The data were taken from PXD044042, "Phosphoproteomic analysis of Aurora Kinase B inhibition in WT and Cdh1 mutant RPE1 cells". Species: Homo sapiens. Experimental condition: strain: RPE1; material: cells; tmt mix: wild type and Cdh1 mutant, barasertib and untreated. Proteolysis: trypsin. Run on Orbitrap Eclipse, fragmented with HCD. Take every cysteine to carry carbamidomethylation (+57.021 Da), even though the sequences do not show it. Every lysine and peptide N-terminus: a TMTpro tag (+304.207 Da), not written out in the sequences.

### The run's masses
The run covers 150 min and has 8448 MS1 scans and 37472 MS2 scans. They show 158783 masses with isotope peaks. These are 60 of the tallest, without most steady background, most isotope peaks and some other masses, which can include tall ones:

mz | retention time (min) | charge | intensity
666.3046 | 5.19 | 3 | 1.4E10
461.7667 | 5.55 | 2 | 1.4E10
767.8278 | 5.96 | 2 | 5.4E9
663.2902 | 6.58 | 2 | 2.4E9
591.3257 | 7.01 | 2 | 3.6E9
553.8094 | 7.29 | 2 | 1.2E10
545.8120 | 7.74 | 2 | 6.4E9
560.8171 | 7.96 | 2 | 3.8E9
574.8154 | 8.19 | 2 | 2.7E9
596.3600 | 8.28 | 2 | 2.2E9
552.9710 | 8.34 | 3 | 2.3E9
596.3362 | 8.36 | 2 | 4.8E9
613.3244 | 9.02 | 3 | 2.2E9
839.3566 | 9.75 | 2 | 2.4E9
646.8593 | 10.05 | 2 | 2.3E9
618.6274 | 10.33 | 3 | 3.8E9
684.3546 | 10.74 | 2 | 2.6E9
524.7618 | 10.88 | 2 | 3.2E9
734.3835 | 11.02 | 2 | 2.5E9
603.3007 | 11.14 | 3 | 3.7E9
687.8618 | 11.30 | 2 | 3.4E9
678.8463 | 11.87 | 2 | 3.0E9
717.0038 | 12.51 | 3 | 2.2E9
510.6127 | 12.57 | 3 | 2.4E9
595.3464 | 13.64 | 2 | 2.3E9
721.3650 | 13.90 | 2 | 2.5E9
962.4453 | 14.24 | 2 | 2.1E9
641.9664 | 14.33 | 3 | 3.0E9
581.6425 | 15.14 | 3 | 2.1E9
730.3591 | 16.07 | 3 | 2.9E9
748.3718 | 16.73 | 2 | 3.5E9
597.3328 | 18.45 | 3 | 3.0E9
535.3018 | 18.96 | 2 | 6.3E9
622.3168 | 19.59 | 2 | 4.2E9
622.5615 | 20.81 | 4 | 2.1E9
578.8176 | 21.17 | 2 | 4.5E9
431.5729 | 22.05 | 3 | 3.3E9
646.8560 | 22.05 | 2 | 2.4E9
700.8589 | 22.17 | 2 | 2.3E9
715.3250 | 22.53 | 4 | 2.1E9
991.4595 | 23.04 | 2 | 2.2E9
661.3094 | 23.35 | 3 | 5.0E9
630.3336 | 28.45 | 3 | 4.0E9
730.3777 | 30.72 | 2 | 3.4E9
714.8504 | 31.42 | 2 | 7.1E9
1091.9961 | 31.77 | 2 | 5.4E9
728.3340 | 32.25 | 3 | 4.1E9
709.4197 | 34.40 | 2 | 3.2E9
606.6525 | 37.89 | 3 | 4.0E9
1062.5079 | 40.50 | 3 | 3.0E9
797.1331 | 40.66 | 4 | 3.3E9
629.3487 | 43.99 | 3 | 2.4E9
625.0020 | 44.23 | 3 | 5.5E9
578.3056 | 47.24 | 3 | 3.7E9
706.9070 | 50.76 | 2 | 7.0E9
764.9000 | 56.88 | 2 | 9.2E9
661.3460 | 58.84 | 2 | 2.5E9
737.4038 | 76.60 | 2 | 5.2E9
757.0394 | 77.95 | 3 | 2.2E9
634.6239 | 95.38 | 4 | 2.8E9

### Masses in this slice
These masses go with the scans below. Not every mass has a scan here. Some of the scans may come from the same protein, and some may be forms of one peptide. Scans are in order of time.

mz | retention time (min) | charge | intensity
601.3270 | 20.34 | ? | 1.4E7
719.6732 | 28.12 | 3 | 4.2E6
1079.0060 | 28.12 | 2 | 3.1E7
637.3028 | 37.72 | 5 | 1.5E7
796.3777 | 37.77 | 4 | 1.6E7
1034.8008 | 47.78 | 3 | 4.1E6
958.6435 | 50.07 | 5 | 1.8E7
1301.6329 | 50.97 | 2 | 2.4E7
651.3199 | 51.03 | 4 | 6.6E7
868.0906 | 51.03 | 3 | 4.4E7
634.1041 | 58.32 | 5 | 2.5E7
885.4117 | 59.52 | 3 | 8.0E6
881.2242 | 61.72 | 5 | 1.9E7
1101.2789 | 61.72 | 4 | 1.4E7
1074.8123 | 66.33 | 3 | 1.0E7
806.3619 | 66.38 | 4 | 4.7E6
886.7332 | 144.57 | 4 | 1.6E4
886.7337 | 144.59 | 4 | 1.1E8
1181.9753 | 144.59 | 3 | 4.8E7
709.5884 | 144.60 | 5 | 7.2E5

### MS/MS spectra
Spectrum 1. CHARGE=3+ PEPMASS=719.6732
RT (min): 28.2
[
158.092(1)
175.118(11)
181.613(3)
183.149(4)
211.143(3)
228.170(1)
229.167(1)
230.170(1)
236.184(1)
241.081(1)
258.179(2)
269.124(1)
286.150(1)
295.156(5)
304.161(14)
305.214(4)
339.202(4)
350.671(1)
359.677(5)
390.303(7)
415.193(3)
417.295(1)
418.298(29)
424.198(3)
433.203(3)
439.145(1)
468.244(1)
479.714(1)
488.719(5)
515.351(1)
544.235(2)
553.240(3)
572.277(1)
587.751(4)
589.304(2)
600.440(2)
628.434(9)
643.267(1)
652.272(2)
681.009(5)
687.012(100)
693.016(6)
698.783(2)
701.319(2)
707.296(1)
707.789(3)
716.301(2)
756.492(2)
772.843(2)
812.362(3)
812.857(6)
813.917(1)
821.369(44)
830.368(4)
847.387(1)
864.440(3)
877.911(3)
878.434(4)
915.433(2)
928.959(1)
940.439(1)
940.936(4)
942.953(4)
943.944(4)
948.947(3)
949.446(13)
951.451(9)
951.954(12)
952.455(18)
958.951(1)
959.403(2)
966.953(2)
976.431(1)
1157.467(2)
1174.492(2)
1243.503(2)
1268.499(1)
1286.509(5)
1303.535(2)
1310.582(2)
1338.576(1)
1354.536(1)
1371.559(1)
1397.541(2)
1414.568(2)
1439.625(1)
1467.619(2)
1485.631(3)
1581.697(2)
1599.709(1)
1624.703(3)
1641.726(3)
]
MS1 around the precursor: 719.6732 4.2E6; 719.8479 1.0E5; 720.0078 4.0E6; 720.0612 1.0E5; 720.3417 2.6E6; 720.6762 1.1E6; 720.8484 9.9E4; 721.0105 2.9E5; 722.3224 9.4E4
Possible identities:
1. LPLQES(+79.97)EEEEREER (very high, 99%)
Protein: Nuclear autoantigen Sp-100 (SP100, P23497)
Identified fragments: 158.09 y1-NH3; 175.12 y1; 183.15 internal PL-CO; 211.14 internal PL; 286.15 y2-H2O; 295.16 y4++; 304.16 y2; 305.21 tag ion; 339.20 internal PLQ; 350.67 y5-H2O++; 359.68 y5++; 390.30 a1; 415.19 y3-H2O; 418.30 b1; 424.20 y6++; 433.20 y3; 468.24 internal PLQE; 479.71 y7-H2O++; 488.72 y7++; 515.35 b2; 544.24 y8-H2O++; 553.24 y8++; 572.28 y4-NH3; 587.75 y9-H3PO4++; 589.30 y4; 600.44 a3; 628.43 b3; 652.27 y10-H3PO4++; 687.01 parent-H3PO4+++; 701.32 y5-NH3; 716.30 y11-H3PO4++; 756.49 b4; 772.84 y12-H3PO4++; 813.92 b11-H3PO4++; 821.37 y13-H3PO4++; 830.37 y6-NH3; 847.39 y6; 878.43 b12-H3PO4++; 942.95 b13-H3PO4++; 959.40 y7-NH3; 976.43 y7; 1174.49 y9-H3PO4; 1303.54 y10-H3PO4; 1641.73 y13-H3PO4

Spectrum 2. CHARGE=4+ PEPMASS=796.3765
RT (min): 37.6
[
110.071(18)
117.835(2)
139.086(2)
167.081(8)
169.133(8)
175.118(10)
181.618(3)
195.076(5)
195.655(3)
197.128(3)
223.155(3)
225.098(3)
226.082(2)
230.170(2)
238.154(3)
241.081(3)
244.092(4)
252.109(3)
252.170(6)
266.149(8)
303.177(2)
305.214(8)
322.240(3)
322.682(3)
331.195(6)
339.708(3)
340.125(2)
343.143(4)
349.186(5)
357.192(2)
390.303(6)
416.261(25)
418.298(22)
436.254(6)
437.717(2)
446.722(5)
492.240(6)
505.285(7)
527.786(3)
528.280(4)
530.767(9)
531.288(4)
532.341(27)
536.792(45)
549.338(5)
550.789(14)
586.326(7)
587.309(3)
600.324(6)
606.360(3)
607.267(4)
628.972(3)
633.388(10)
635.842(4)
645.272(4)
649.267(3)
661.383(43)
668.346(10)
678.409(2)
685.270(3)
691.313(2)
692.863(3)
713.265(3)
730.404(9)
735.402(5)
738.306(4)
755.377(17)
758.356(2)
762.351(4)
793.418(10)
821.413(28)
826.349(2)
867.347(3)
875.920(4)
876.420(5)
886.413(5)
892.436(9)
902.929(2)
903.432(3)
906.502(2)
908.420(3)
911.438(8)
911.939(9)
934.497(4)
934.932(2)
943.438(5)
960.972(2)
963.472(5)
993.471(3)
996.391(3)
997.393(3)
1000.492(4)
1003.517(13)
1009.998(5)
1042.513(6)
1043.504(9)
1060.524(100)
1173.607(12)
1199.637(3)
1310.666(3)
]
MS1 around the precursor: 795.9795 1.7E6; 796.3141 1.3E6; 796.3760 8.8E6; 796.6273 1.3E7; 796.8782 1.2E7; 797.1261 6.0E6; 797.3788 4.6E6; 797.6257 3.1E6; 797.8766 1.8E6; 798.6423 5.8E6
Possible identities:
1. LNECIS(+79.97)PVANEM(+15.99)NHLPAHSHDLQR (very high, 99%)
Protein: Nuclear autoantigen Sp-100 (SP100, P23497)
Identified fragments: 110.07 immonium H; 169.13 internal PV-CO; 175.12 y1; 197.13 internal PV; 225.10 internal HS; 226.08 internal NE-H2O; 244.09 internal NE; 252.11 internal NH; 266.15 y4++; 303.18 y2; 305.21 tag ion; 340.13 internal SHD; 390.30 a1; 416.26 y3; 418.30 b1; 437.72 y7-H2O++; 446.72 y7++; 530.77 y9++; 531.29 y4; 532.34 b2; 587.31 y10++; 633.39 a3; 645.27 internal PAHSHD; 661.38 b3; 668.35 y5; 755.38 y6; 793.42 a4; 821.41 b4; 892.44 y7; 906.50 a5; 911.44 y16-CH4SO++; 911.94 y16-CH4SO++ iso1; 934.50 b5; 934.93 y16-NH3++; 943.44 y16++; 963.47 y8; 1003.52 b6-H3PO4; 1042.51 y9-H2O; 1043.50 y9-NH3; 1060.52 y9; 1173.61 y10; 1199.64 b8-H3PO4; 1310.67 y11

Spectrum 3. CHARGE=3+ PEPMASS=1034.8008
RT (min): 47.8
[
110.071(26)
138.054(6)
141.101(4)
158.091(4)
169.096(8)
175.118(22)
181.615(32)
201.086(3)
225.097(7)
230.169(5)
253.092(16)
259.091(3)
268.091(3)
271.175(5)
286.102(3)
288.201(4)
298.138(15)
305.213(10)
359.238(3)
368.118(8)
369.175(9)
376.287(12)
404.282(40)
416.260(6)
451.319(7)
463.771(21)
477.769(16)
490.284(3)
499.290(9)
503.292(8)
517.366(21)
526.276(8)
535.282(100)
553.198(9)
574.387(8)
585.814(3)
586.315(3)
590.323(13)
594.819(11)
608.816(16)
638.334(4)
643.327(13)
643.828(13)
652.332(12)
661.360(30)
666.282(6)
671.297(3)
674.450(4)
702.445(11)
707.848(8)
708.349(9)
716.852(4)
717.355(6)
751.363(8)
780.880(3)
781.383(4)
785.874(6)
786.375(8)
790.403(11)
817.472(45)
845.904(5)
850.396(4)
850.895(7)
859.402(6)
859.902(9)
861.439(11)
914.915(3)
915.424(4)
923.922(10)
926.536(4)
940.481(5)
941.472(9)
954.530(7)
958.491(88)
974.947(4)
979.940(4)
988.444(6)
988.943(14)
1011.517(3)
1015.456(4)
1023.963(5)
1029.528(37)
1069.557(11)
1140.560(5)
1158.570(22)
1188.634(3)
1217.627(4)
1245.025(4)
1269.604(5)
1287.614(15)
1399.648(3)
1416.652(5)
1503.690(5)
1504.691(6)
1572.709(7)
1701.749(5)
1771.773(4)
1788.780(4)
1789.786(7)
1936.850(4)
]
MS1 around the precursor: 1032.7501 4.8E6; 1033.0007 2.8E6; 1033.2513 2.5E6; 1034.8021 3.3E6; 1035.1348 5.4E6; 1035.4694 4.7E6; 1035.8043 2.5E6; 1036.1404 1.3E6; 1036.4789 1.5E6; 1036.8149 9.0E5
Possible identities:
1. VIGQDHDFSES(+79.97)SEEEAPAEASSGALR (moderate, 70%)
2. VIGQDHDFS(+79.97)ESSEEEAPAEASSGALR (very low, 25%)
Protein: Nuclear autoantigen Sp-100 (SP100, P23497)
Identified fragments under the best match: 110.07 immonium H; 141.10 internal AP-CO; 158.09 y1-NH3; 169.10 internal AP; 175.12 y1; 201.09 internal EA; 225.10 internal DH-CO; 253.09 internal DH; 259.09 internal EE; 271.18 y2-NH3; 288.20 y2; 298.14 internal EAP; 305.21 tag ion; 359.24 y3; 368.12 internal DHD; 369.18 internal EAPA; 376.29 a1; 404.28 b1; 416.26 y4; 477.77 b6++; 503.29 y5; 517.37 b2; 526.28 b7-H2O++; 535.28 b7++; 574.39 b3; 590.32 y6; 608.82 b8++; 643.33 b9-H2O++; 643.83 b9-H2O++ iso1; 652.33 b9++; 661.36 y7; 674.45 a4; 702.45 b4; 707.85 b10-H2O++; 708.35 b10-H2O++ iso1; 716.85 b10++; 717.36 b10++ iso1; 751.36 b11-H3PO4++; 790.40 y8; 817.47 b5; 859.40 b13-H3PO4++; 859.90 b13-H3PO4++ iso1; 861.44 y9; 923.92 b14-H3PO4++; 926.54 a6; 940.48 y10-H2O; 941.47 y10-NH3; 954.53 b6; 958.49 y10; 988.44 b15-H3PO4++; 1011.52 y11-H2O; 1023.96 b16-H3PO4++; 1029.53 y11; 1069.56 b7; 1140.56 y12-H2O; 1158.57 y12; 1269.60 y13-H2O; 1287.61 y13; 1416.65 y14; 1503.69 y15; 1504.69 y15 iso1; 1572.71 y16-H3PO4; 1701.75 y17-H3PO4; 1788.78 y18-H3PO4; 1789.79 y18-H3PO4 iso1

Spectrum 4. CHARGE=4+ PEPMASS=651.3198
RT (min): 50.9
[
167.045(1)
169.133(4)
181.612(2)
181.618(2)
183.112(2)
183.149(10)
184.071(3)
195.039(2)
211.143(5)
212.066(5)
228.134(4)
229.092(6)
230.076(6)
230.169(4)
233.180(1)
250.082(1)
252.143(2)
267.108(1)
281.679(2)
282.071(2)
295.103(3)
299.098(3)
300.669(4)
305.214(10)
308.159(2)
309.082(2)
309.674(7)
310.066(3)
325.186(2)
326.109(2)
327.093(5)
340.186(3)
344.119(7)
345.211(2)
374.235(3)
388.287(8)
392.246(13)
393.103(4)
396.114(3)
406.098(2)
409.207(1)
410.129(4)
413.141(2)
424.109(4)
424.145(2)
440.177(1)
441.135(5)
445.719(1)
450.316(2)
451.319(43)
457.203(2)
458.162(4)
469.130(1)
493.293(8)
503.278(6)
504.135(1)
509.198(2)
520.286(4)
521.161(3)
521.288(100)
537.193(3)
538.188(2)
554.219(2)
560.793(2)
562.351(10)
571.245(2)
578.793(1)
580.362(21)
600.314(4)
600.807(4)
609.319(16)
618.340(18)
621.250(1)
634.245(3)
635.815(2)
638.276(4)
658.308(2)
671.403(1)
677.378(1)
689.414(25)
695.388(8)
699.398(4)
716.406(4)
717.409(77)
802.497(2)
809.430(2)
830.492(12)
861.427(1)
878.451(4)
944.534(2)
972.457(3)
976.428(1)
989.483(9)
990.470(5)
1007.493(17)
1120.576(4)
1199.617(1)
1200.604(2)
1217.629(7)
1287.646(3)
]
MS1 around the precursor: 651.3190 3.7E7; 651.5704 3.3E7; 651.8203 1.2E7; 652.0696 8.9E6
Possible identities:
1. SEPVINNDNPLES(+79.97)NDEK (very high, 99%)
Protein: Nuclear autoantigen Sp-100 (SP100, P23497)
Identified fragments: 183.15 internal PL-CO; 211.14 internal PL; 228.13 internal IN; 229.09 internal NN; 230.08 internal ND; 281.68 y2-H2O++; 305.21 tag ion; 325.19 internal NPL; 340.19 internal PLE; 344.12 internal NND; 392.25 b1; 410.13 internal LES(+79.97); 451.32 y1; 457.20 internal INND; 458.16 internal NNDN; 493.29 a2; 503.28 b2-H2O; 521.29 b2; 560.79 y7-H3PO4++; 562.35 y2-H2O; 580.36 y2; 609.32 y8-H3PO4++; 618.34 b3; 658.31 y8++; 677.38 y3-H2O; 689.41 a4; 695.39 y3; 699.40 b4-H2O; 717.41 b4; 802.50 a5; 809.43 y4; 830.49 b5; 878.45 y5-H3PO4; 944.53 b6; 976.43 y5; 1007.49 y6-H3PO4; 1120.58 y7-H3PO4; 1217.63 y8-H3PO4; 1287.65 b9

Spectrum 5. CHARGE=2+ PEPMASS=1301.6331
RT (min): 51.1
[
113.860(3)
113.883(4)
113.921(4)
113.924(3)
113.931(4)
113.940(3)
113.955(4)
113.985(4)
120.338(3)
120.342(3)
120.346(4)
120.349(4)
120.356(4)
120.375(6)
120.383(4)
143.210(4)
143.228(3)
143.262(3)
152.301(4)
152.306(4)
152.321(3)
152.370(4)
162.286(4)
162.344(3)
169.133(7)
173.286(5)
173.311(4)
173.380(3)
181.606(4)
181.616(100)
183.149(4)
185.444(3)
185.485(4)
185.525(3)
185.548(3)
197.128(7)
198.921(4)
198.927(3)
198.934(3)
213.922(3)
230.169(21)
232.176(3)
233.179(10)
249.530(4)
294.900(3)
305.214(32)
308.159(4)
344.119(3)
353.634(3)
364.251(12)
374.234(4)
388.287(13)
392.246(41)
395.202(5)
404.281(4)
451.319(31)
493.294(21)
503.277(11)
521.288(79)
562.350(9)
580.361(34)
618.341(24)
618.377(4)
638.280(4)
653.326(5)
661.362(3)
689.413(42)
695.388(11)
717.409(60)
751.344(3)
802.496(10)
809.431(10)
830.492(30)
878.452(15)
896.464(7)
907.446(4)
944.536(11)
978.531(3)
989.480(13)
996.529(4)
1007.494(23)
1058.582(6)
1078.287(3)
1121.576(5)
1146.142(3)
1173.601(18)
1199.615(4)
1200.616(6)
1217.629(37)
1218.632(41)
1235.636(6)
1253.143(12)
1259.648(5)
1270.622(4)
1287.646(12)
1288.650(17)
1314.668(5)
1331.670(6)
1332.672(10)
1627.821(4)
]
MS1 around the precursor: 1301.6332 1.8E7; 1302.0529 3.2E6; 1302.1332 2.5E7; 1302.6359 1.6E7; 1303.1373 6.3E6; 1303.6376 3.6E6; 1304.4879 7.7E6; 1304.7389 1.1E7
Same neutral mass as scan 4, in a different charge state and at about the same time. Recurring here: that scan's b4, b5, b6, b9, y1, y2, y3 and y4.
Possible identities:
1. SEPVINNDNPLES(+79.97)NDEK (very high, 99%)
Protein: Nuclear autoantigen Sp-100 (SP100, P23497)
Identified fragments: 169.13 internal PV-CO; 197.13 internal PV; 305.21 tag ion; 344.12 internal NND; 364.25 a1; 392.25 b1; 451.32 y1; 493.29 a2; 503.28 b2-H2O; 521.29 b2; 562.35 y2-H2O; 580.36 y2; 618.34 b3; 653.33 internal PVINND; 689.41 a4; 695.39 y3; 717.41 b4; 802.50 a5; 809.43 y4; 830.49 b5; 878.45 y5-H3PO4; 944.54 b6; 1007.49 y6-H3PO4; 1058.58 b7; 1173.60 b8; 1217.63 y8-H3PO4; 1218.63 y8-H3PO4 iso1; 1259.65 a9; 1270.62 b9-NH3; 1287.65 b9; 1288.65 b9 iso1; 1331.67 y9-H3PO4; 1332.67 y9-H3PO4 iso1

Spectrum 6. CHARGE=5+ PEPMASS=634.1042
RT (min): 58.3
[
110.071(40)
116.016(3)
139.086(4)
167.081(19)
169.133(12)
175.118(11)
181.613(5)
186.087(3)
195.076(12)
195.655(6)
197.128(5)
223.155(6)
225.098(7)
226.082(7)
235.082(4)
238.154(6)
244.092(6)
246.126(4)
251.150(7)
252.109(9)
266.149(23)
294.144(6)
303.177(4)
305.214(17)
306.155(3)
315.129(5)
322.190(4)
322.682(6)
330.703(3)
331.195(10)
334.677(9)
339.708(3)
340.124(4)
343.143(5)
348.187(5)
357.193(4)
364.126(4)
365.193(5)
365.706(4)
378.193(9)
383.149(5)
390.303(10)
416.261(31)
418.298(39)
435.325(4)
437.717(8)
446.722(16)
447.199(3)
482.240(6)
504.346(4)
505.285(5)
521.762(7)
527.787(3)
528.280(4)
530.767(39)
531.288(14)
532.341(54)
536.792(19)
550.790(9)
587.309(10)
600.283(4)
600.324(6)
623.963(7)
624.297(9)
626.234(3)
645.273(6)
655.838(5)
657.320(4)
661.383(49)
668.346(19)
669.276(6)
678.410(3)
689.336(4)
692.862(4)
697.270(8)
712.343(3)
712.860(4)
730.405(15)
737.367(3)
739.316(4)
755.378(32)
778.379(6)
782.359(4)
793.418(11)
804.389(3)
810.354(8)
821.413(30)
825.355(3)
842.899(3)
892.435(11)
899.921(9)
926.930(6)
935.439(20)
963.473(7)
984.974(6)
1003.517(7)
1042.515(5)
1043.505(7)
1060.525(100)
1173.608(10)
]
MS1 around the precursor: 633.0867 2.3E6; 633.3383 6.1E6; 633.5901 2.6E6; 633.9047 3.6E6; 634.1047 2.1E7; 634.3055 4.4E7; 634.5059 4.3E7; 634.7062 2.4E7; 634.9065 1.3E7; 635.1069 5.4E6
Relative to scan 2, the neutral mass is about 15.99 Da lighter. Recurring here: that scan's y6, y7, y7++, y8, y9, y9++, y10 and y10++. Moved by the same mass, divided by the ion's charge: that scan's y16++ to 935.44.
Possible identities:
1. LNECIS(+79.97)PVANEMNHLPAHSHDLQR (very high, 99%)
Protein: Nuclear autoantigen Sp-100 (SP100, P23497)
Identified fragments: 110.07 immonium H; 169.13 internal PV-CO; 175.12 y1; 186.09 internal AN; 197.13 internal PV; 223.16 internal HL-CO; 225.10 internal HS; 226.08 internal NE-H2O; 244.09 internal NE; 251.15 internal HL; 252.11 internal NH; 266.15 y4++; 303.18 y2; 305.21 tag ion; 306.16 internal PAH; 315.13 internal ANE; 334.68 y5++; 340.12 internal SHD; 364.13 internal S(+79.97)PV; 365.19 internal NHL; 378.19 y6++; 383.15 internal MNH; 390.30 a1; 416.26 y3; 418.30 b1; 437.72 y7-H2O++; 446.72 y7++; 482.24 y8++; 504.35 a2; 521.76 y9-H2O++; 530.77 y9++; 531.29 y4; 532.34 b2; 587.31 y10++; 600.28 y15+++; 623.96 y16+++; 624.30 y16+++ iso1; 645.27 internal PAHSHD; 655.84 y11++; 661.38 b3; 668.35 y5; 689.34 y18+++; 712.86 y12++; 737.37 y6-H2O; 755.38 y6; 778.38 y13++; 793.42 a4; 804.39 b4-NH3; 821.41 b4; 842.90 y14++; 892.44 y7; 899.92 y15++; 926.93 y16-NH3++; 935.44 y16++; 963.47 y8; 984.97 y17++; 1003.52 b6-H3PO4; 1042.52 y9-H2O; 1043.51 y9-NH3; 1060.53 y9; 1173.61 y10

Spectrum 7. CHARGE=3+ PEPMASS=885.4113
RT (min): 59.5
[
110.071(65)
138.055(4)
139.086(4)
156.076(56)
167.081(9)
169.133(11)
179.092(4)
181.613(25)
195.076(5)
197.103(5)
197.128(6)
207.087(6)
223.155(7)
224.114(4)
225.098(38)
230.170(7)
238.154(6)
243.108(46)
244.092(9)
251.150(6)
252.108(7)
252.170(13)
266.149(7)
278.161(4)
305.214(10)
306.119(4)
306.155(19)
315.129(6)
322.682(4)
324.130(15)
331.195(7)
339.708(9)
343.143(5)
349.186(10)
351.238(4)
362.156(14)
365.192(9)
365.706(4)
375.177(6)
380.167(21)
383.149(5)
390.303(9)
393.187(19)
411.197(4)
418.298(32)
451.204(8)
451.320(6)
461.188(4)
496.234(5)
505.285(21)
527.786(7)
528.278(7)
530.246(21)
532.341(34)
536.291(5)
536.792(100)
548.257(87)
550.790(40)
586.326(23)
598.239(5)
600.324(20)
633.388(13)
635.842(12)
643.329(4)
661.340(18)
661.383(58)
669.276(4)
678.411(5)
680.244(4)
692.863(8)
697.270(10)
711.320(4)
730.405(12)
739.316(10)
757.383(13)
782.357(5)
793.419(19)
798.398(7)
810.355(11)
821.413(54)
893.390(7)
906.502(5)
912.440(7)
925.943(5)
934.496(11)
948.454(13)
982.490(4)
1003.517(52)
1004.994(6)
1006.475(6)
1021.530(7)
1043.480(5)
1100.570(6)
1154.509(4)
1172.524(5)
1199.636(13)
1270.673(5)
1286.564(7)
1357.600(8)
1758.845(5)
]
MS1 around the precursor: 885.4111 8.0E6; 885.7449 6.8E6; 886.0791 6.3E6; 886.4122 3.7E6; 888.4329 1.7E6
Relative to scan 6, the neutral mass is about 512.27 Da lighter. Shared peaks include scan 6's b1, b2, b3 and b4. Shifted by that mass: that scan's y5 to 156.08 (y1 here), y6 to 243.11 (y2 here), y7 to 380.17 (y3 here), y8 to 451.20 (y4 here), y9 to 548.26 (y5 here).
Possible identities:
1. LNECIS(+79.97)PVANEMNHLPAHSH (very high, 99%)
Protein: Nuclear autoantigen Sp-100 (SP100, P23497)
Identified fragments: 110.07 immonium H; 156.08 y1; 169.13 internal PV-CO; 197.13 internal PV; 223.16 internal HL-CO; 224.11 internal NH-CO; 225.10 y2-H2O; 243.11 y2; 244.09 internal NE; 251.15 internal HL; 252.11 internal NH; 305.21 tag ion; 306.16 internal PAH; 315.13 internal ANE; 362.16 y3-H2O; 365.19 internal NHL; 380.17 y3; 383.15 internal MNH; 390.30 a1; 393.19 internal PAHS; 418.30 b1; 451.20 y4; 496.23 internal MNHL; 530.25 y5-H2O; 532.34 b2; 548.26 y5; 633.39 a3; 643.33 y6-H2O; 661.34 y6; 661.38 b3; 793.42 a4; 798.40 y7; 821.41 b4; 906.50 a5; 912.44 y8; 934.50 b5; 948.45 b14-H3PO4++; 1003.52 b6-H3PO4; 1004.99 b15-H3PO4++; 1043.48 y9; 1100.57 b7-H3PO4; 1154.51 y10-H2O; 1172.52 y10; 1199.64 b8-H3PO4; 1270.67 b9-H3PO4; 1286.56 y11; 1357.60 y12; 1758.85 b13-H3PO4

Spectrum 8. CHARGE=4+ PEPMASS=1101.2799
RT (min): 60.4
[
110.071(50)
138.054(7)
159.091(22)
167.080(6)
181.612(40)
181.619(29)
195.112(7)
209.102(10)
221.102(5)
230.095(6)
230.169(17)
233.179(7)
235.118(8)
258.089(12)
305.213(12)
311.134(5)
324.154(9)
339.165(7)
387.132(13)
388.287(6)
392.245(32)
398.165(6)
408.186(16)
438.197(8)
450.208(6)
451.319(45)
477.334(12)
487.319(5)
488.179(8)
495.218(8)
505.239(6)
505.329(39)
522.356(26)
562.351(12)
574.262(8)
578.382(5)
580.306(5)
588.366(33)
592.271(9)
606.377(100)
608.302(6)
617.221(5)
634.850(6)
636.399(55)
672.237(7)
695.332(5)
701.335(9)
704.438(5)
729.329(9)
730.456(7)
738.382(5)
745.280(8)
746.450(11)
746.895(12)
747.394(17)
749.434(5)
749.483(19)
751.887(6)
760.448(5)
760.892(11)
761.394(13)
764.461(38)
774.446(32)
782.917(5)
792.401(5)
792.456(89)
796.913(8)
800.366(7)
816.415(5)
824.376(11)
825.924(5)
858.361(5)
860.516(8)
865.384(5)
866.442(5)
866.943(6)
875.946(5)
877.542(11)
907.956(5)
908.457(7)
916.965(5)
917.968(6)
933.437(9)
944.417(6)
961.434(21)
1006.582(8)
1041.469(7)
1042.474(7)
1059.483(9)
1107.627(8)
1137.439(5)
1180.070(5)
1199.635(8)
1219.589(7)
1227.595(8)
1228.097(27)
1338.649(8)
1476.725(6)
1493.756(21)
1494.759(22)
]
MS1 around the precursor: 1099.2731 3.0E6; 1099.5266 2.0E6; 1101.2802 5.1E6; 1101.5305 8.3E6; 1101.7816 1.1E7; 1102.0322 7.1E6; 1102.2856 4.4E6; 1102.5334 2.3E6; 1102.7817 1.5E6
Possible identities:
1. SLTWPPSGS(+79.97)PSHAGTTPPENGLSEHPCETEQINAK (moderate, 65%)
2. SLTWPPS(+79.97)GSPSHAGTTPPENGLSEHPCETEQINAK (very low, 15%)
3. SLTWPPSGSPS(+79.97)HAGTTPPENGLSEHPCETEQINAK (very low, 5%)
4. none of these (very low, 15%)
Protein: Nuclear autoantigen Sp-100 (SP100, P23497)
Identified fragments under the best match: 110.07 immonium H; 159.09 immonium W; 195.11 internal PP; 209.10 internal HA; 230.10 internal PC-CO; 235.12 internal HP; 258.09 internal PC; 305.21 tag ion; 324.15 internal PPE; 339.17 internal PPSG; 387.13 internal PCE; 392.25 b1; 398.17 internal PENG; 438.20 internal PPEN; 450.21 internal PSHAG; 451.32 y1; 477.33 a2; 487.32 b2-H2O; 488.18 internal PCET; 495.22 internal PPENG; 505.33 b2; 522.36 y2; 578.38 a3; 588.37 b3-H2O; 606.38 b3; 608.30 internal PPENGL; 617.22 internal PCETE; 636.40 y3; 738.38 y10-H2O++; 745.28 internal PCETEQ; 749.48 y4; 760.89 b12-H3PO4++; 761.39 b12-H3PO4++ iso1; 764.46 a4; 774.45 b4-H2O; 792.46 b4; 860.52 y5-NH3; 877.54 y5; 1006.58 y6; 1107.63 y7; 1199.64 b9-H3PO4; 1227.60 y19++; 1476.73 y10-NH3; 1493.76 y10; 1494.76 y10 iso1

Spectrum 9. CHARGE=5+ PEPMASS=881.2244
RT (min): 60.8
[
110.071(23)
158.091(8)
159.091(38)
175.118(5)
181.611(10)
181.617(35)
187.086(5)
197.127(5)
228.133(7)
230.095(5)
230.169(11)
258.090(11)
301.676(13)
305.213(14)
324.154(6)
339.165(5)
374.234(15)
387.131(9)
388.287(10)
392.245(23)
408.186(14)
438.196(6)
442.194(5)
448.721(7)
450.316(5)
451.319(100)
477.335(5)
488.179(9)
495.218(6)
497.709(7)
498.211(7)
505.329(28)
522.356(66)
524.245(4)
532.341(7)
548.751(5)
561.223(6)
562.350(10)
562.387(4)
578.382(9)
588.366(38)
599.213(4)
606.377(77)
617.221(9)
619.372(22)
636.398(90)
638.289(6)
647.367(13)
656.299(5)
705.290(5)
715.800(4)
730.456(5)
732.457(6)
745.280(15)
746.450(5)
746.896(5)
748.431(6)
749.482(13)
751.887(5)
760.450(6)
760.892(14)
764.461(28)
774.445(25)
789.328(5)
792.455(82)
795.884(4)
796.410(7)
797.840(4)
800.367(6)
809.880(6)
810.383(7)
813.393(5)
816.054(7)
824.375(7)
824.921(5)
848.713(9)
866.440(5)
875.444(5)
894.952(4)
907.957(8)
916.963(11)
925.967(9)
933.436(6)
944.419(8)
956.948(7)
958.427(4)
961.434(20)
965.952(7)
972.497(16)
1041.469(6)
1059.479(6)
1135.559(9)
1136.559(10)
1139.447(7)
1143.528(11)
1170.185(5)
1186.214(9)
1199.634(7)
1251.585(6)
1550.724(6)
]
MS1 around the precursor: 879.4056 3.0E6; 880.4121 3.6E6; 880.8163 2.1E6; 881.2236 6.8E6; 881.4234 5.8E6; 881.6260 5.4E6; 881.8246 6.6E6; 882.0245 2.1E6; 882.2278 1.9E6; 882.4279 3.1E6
Possible identities:
1. SLTWPPSGS(+79.97)PSHAGTTPPENGLSEHPCETEQINAK (moderate, 65%)
2. SLTWPPS(+79.97)GSPSHAGTTPPENGLSEHPCETEQINAK (very low, 15%)
3. SLTWPPSGSPS(+79.97)HAGTTPPENGLSEHPCETEQINAK (very low, 5%)
Protein: Nuclear autoantigen Sp-100 (SP100, P23497)
Identified fragments under the best match: 110.07 immonium H; 159.09 immonium W; 228.13 internal IN; 230.10 internal PC-CO; 258.09 internal PC; 305.21 tag ion; 324.15 internal PPE; 339.17 internal PPSG; 387.13 internal PCE; 392.25 b1; 438.20 internal PPEN; 451.32 y1; 477.34 a2; 488.18 internal PCET; 495.22 internal PPENG; 505.33 b2; 522.36 y2; 578.38 a3; 588.37 b3-H2O; 606.38 b3; 617.22 internal PCETE; 619.37 y3-NH3; 636.40 y3; 732.46 y4-NH3; 745.28 internal PCETEQ; 749.48 y4; 760.89 b12-H3PO4++; 764.46 a4; 774.45 b4-H2O; 792.46 b4; 796.41 b13-H3PO4++; 809.88 b12++; 810.38 b12++ iso1; 824.92 b14-H3PO4++; 875.44 b15-H3PO4++; 925.97 b16-H3PO4++; 965.95 b16-H2O++; 1199.63 b9-H3PO4

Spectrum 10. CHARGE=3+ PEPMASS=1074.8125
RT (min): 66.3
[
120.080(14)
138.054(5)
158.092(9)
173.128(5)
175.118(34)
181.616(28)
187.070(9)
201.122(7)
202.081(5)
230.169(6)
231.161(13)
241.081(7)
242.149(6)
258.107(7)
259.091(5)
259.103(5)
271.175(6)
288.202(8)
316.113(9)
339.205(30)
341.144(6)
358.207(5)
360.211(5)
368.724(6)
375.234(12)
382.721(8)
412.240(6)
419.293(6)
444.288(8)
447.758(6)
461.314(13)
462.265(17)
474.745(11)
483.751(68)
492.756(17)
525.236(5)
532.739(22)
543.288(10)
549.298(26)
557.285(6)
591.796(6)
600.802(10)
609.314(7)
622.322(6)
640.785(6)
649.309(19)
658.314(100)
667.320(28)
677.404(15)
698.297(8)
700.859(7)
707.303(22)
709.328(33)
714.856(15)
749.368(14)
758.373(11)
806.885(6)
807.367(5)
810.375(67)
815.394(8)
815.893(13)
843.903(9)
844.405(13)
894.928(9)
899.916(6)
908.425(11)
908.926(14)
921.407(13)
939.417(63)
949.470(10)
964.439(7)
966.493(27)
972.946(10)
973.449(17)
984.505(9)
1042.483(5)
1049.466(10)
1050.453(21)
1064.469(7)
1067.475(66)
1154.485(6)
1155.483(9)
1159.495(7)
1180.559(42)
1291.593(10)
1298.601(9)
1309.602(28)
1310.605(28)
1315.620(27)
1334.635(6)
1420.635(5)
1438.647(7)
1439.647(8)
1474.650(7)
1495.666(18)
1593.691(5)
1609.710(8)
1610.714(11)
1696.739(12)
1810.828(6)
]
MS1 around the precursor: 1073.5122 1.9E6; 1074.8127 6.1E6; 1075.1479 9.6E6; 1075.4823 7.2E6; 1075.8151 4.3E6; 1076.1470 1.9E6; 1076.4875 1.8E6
Possible identities:
1. RFS(+79.97)SSDFSDLSNGEELQETCSSSLR (high, 95%)
Protein: Nuclear autoantigen Sp-100 (SP100, P23497)
Identified fragments: 120.08 immonium F; 158.09 y1-NH3; 173.13 internal LS-CO; 175.12 y1; 187.07 internal GE; 201.12 internal LS; 202.08 internal SN; 231.16 b1++; 241.08 internal EE-H2O; 242.15 internal LQ; 258.11 internal QE; 259.09 internal EE; 259.10 internal SNG; 271.18 y2-NH3; 288.20 y2; 316.11 internal GEE; 339.21 b3-H3PO4++; 358.21 y3-NH3; 375.23 y3; 382.72 b4-H3PO4++; 461.31 b1; 462.27 y4; 483.75 b6-H3PO4++; 525.24 y9-H2O++; 532.74 b6++; 549.30 y5; 557.29 b7-H3PO4++; 600.80 b8-H3PO4++; 640.79 b8-H2O++; 658.31 b9-H3PO4++; 677.40 b3-H3PO4; 698.30 b9-H2O++; 707.30 b9++; 709.33 y6; 714.86 b10-H3PO4++; 758.37 b11-H3PO4++; 807.37 b11++; 810.38 y7; 815.39 b12-H3PO4++; 815.89 b12-H3PO4++ iso1; 843.90 b13-H3PO4++; 844.41 b4-H2O; 908.43 b14-H3PO4++; 908.93 b14-H3PO4++ iso1; 921.41 y8-H2O; 939.42 y8; 966.49 b6-H3PO4; 972.95 b15-H3PO4++; 973.45 b15-H3PO4++ iso1; 1049.47 y9-H2O; 1050.45 y9-NH3; 1064.47 b6; 1067.48 y9; 1180.56 y10; 1291.59 y11-H2O; 1309.60 y11; 1310.61 y11 iso1; 1315.62 b9-H3PO4; 1420.64 y12-H2O; 1438.65 y12; 1439.65 y12 iso1; 1495.67 y13; 1609.71 y14; 1610.71 y14 iso1; 1696.74 y15

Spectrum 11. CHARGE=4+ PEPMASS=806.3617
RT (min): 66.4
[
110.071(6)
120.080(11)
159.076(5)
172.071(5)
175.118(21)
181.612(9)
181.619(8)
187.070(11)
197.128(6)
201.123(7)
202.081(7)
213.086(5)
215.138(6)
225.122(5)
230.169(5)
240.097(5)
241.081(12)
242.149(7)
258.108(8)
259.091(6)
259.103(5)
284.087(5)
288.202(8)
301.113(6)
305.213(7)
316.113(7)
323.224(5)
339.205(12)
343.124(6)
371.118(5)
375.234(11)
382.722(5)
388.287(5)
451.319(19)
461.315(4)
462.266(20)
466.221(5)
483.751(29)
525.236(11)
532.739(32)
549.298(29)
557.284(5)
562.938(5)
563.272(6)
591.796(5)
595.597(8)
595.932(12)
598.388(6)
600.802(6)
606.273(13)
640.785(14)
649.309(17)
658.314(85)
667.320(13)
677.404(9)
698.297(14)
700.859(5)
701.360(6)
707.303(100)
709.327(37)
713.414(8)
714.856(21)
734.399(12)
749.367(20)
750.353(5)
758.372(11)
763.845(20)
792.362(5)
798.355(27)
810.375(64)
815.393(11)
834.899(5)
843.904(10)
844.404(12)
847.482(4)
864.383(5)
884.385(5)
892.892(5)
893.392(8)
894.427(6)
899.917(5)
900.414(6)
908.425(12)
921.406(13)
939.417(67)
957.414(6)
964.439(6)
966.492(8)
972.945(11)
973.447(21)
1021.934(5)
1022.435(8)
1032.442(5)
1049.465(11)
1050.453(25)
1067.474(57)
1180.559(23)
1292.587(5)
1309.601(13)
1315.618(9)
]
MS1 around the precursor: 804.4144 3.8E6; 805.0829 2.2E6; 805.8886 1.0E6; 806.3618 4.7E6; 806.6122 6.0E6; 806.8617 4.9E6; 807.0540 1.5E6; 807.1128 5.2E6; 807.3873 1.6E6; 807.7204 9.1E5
The same neutral mass as scan 10, at another charge and at about the same time. Recurring here: scan 10's y4, y5, y6, y7, y8, y9, y10 and y11.
Possible identities:
1. RFS(+79.97)SSDFSDLSNGEELQETCSSSLR (high, 90%)
2. RFSS(+79.97)SDFSDLSNGEELQETCSSSLR (very low, 10%)
Protein: Nuclear autoantigen Sp-100 (SP100, P23497)
Identified fragments under the best match: 120.08 immonium F; 159.08 internal GE-CO; 172.07 internal NG; 175.12 y1; 187.07 internal GE; 201.12 internal LS; 202.08 internal SN; 240.10 internal QE-H2O; 241.08 internal EE-H2O; 242.15 internal LQ; 258.11 internal QE; 259.09 internal EE; 259.10 internal SNG; 288.20 y2; 301.11 internal NGE; 305.21 tag ion; 316.11 internal GEE; 339.21 b3-H3PO4++; 375.23 y3; 382.72 b4-H3PO4++; 461.32 b1; 462.27 y4; 466.22 b5-H2O++; 483.75 b6-H3PO4++; 525.24 y9-H2O++; 532.74 b6++; 549.30 y5; 557.28 b7-H3PO4++; 600.80 b8-H3PO4++; 606.27 b7++; 640.79 b8-H2O++; 658.31 b9-H3PO4++; 677.40 b3-H3PO4; 698.30 b9-H2O++; 707.30 b9++; 709.33 y6; 714.86 b10-H3PO4++; 758.37 b11-H3PO4++; 763.85 b10++; 792.36 y7-H2O; 798.36 b11-H2O++; 810.38 y7; 815.39 b12-H3PO4++; 843.90 b13-H3PO4++; 844.40 b4-H2O; 864.38 b12++; 884.39 b13-NH3++; 892.89 b13++; 893.39 b13++ iso1; 908.43 b14-H3PO4++; 921.41 y8-H2O; 939.42 y8; 957.41 b14++; 966.49 b6-H3PO4; 972.95 b15-H3PO4++; 973.45 b15-H3PO4++ iso1; 1021.93 b15++; 1022.44 b15++ iso1; 1049.47 y9-H2O; 1050.45 y9-NH3; 1067.47 y9; 1180.56 y10; 1292.59 y11-NH3; 1309.60 y11; 1315.62 b9-H3PO4

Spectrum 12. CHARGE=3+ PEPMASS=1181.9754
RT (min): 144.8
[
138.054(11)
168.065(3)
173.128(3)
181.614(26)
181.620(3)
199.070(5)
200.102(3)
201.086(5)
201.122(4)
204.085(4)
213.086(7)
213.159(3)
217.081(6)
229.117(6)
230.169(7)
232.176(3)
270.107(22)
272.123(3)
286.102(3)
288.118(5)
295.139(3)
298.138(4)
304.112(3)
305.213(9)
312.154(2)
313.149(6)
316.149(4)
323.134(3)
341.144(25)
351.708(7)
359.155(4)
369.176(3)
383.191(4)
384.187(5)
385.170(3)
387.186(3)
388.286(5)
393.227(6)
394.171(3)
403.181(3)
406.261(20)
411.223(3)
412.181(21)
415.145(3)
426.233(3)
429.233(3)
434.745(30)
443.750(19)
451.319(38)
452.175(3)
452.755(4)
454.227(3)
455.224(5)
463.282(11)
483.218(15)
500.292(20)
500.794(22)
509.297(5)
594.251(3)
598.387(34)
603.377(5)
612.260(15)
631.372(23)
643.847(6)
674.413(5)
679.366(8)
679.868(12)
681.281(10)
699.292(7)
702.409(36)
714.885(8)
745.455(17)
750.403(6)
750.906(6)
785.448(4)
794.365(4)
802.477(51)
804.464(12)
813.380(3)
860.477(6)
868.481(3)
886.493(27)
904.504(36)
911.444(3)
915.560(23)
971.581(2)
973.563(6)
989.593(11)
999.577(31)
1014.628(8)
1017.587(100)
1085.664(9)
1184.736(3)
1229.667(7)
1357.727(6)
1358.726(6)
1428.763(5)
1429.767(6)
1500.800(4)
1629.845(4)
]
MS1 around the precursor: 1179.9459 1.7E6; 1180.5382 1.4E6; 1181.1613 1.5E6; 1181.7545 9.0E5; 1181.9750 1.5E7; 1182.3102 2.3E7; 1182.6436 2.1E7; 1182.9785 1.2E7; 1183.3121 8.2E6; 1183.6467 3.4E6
Possible identities:
1. TGPAATTLPDGAAAESLVESSEVAVIGFFK (very high, 99%)
Protein: Protein disulfide-isomerase (P4HB, P07237)
Identified fragments: 173.13 internal SL-CO; 199.07 internal ES-H2O; 200.10 internal GAA; 201.09 internal AE; 201.12 internal SL; 213.09 internal PD; 213.16 internal LV; 217.08 internal ES; 229.12 internal VE; 270.11 internal PDG; 272.12 internal AAE; 286.10 internal ESS-H2O; 288.12 internal AES; 298.14 internal VES-H2O; 304.11 internal ESS; 305.21 tag ion; 316.15 internal VES; 341.14 internal PDGA; 359.16 internal AAES; 383.19 internal LPDG; 387.19 internal SEVA; 393.23 y4-NH3++; 403.18 internal VESS; 406.26 b1; 412.18 internal PDGAA; 429.23 internal ESLV; 451.32 y1; 463.28 b2; 483.22 internal PDGAAA; 598.39 y2; 603.38 a4; 631.37 b4; 674.41 a5; 702.41 b5; 745.46 y3; 785.45 b6-H2O; 802.48 y4; 886.49 b7-H2O; 904.50 b7; 915.56 y5; 989.59 a8; 999.58 b8-H2O; 1014.63 y6; 1017.59 b8; 1085.66 y7; 1184.74 y8; 1229.67 b10; 1357.73 b12; 1358.73 b12 iso1; 1428.76 b13; 1429.77 b13 iso1

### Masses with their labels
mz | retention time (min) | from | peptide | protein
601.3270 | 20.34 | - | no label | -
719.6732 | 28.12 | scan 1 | LPLQES(+79.97)EEEEREER | SP100
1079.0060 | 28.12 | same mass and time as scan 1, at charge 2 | LPLQES(+79.97)EEEEREER | SP100
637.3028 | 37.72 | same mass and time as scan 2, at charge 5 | LNECIS(+79.97)PVANEM(+15.99)NHLPAHSHDLQR | SP100
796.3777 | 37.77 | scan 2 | LNECIS(+79.97)PVANEM(+15.99)NHLPAHSHDLQR | SP100
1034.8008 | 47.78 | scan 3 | VIGQDHDFSES(+79.97)SEEEAPAEASSGALR (site uncertain) | SP100
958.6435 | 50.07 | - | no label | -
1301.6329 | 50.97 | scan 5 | SEPVINNDNPLES(+79.97)NDEK | SP100
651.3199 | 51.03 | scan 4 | SEPVINNDNPLES(+79.97)NDEK | SP100
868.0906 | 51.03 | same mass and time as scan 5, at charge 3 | SEPVINNDNPLES(+79.97)NDEK | SP100
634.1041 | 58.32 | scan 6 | LNECIS(+79.97)PVANEMNHLPAHSHDLQR | SP100
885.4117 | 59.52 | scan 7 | LNECIS(+79.97)PVANEMNHLPAHSH | SP100
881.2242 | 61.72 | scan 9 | SLTWPPSGS(+79.97)PSHAGTTPPENGLSEHPCETEQINAK (site uncertain) | SP100
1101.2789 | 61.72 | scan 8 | SLTWPPSGS(+79.97)PSHAGTTPPENGLSEHPCETEQINAK (site uncertain) | SP100
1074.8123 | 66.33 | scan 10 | RFS(+79.97)SSDFSDLSNGEELQETCSSSLR | SP100
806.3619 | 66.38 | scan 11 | RFS(+79.97)SSDFSDLSNGEELQETCSSSLR (site uncertain) | SP100
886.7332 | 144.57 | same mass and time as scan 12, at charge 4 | TGPAATTLPDGAAAESLVESSEVAVIGFFK | P4HB
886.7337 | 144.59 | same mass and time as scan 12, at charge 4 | TGPAATTLPDGAAAESLVESSEVAVIGFFK | P4HB
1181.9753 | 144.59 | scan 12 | TGPAATTLPDGAAAESLVESSEVAVIGFFK | P4HB
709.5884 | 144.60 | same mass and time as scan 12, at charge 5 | TGPAATTLPDGAAAESLVESSEVAVIGFFK | P4HB

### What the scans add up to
- Scans 1, 2, 3, 4, 5, 6, 7, 8, 9, 10 and 11: 7 peptides of Nuclear autoantigen Sp-100 (SP100, P23497). These scans cover residues 13-36, 152-165, 183-217, 350-366, 399-424 and 449-473 of its 879 residues.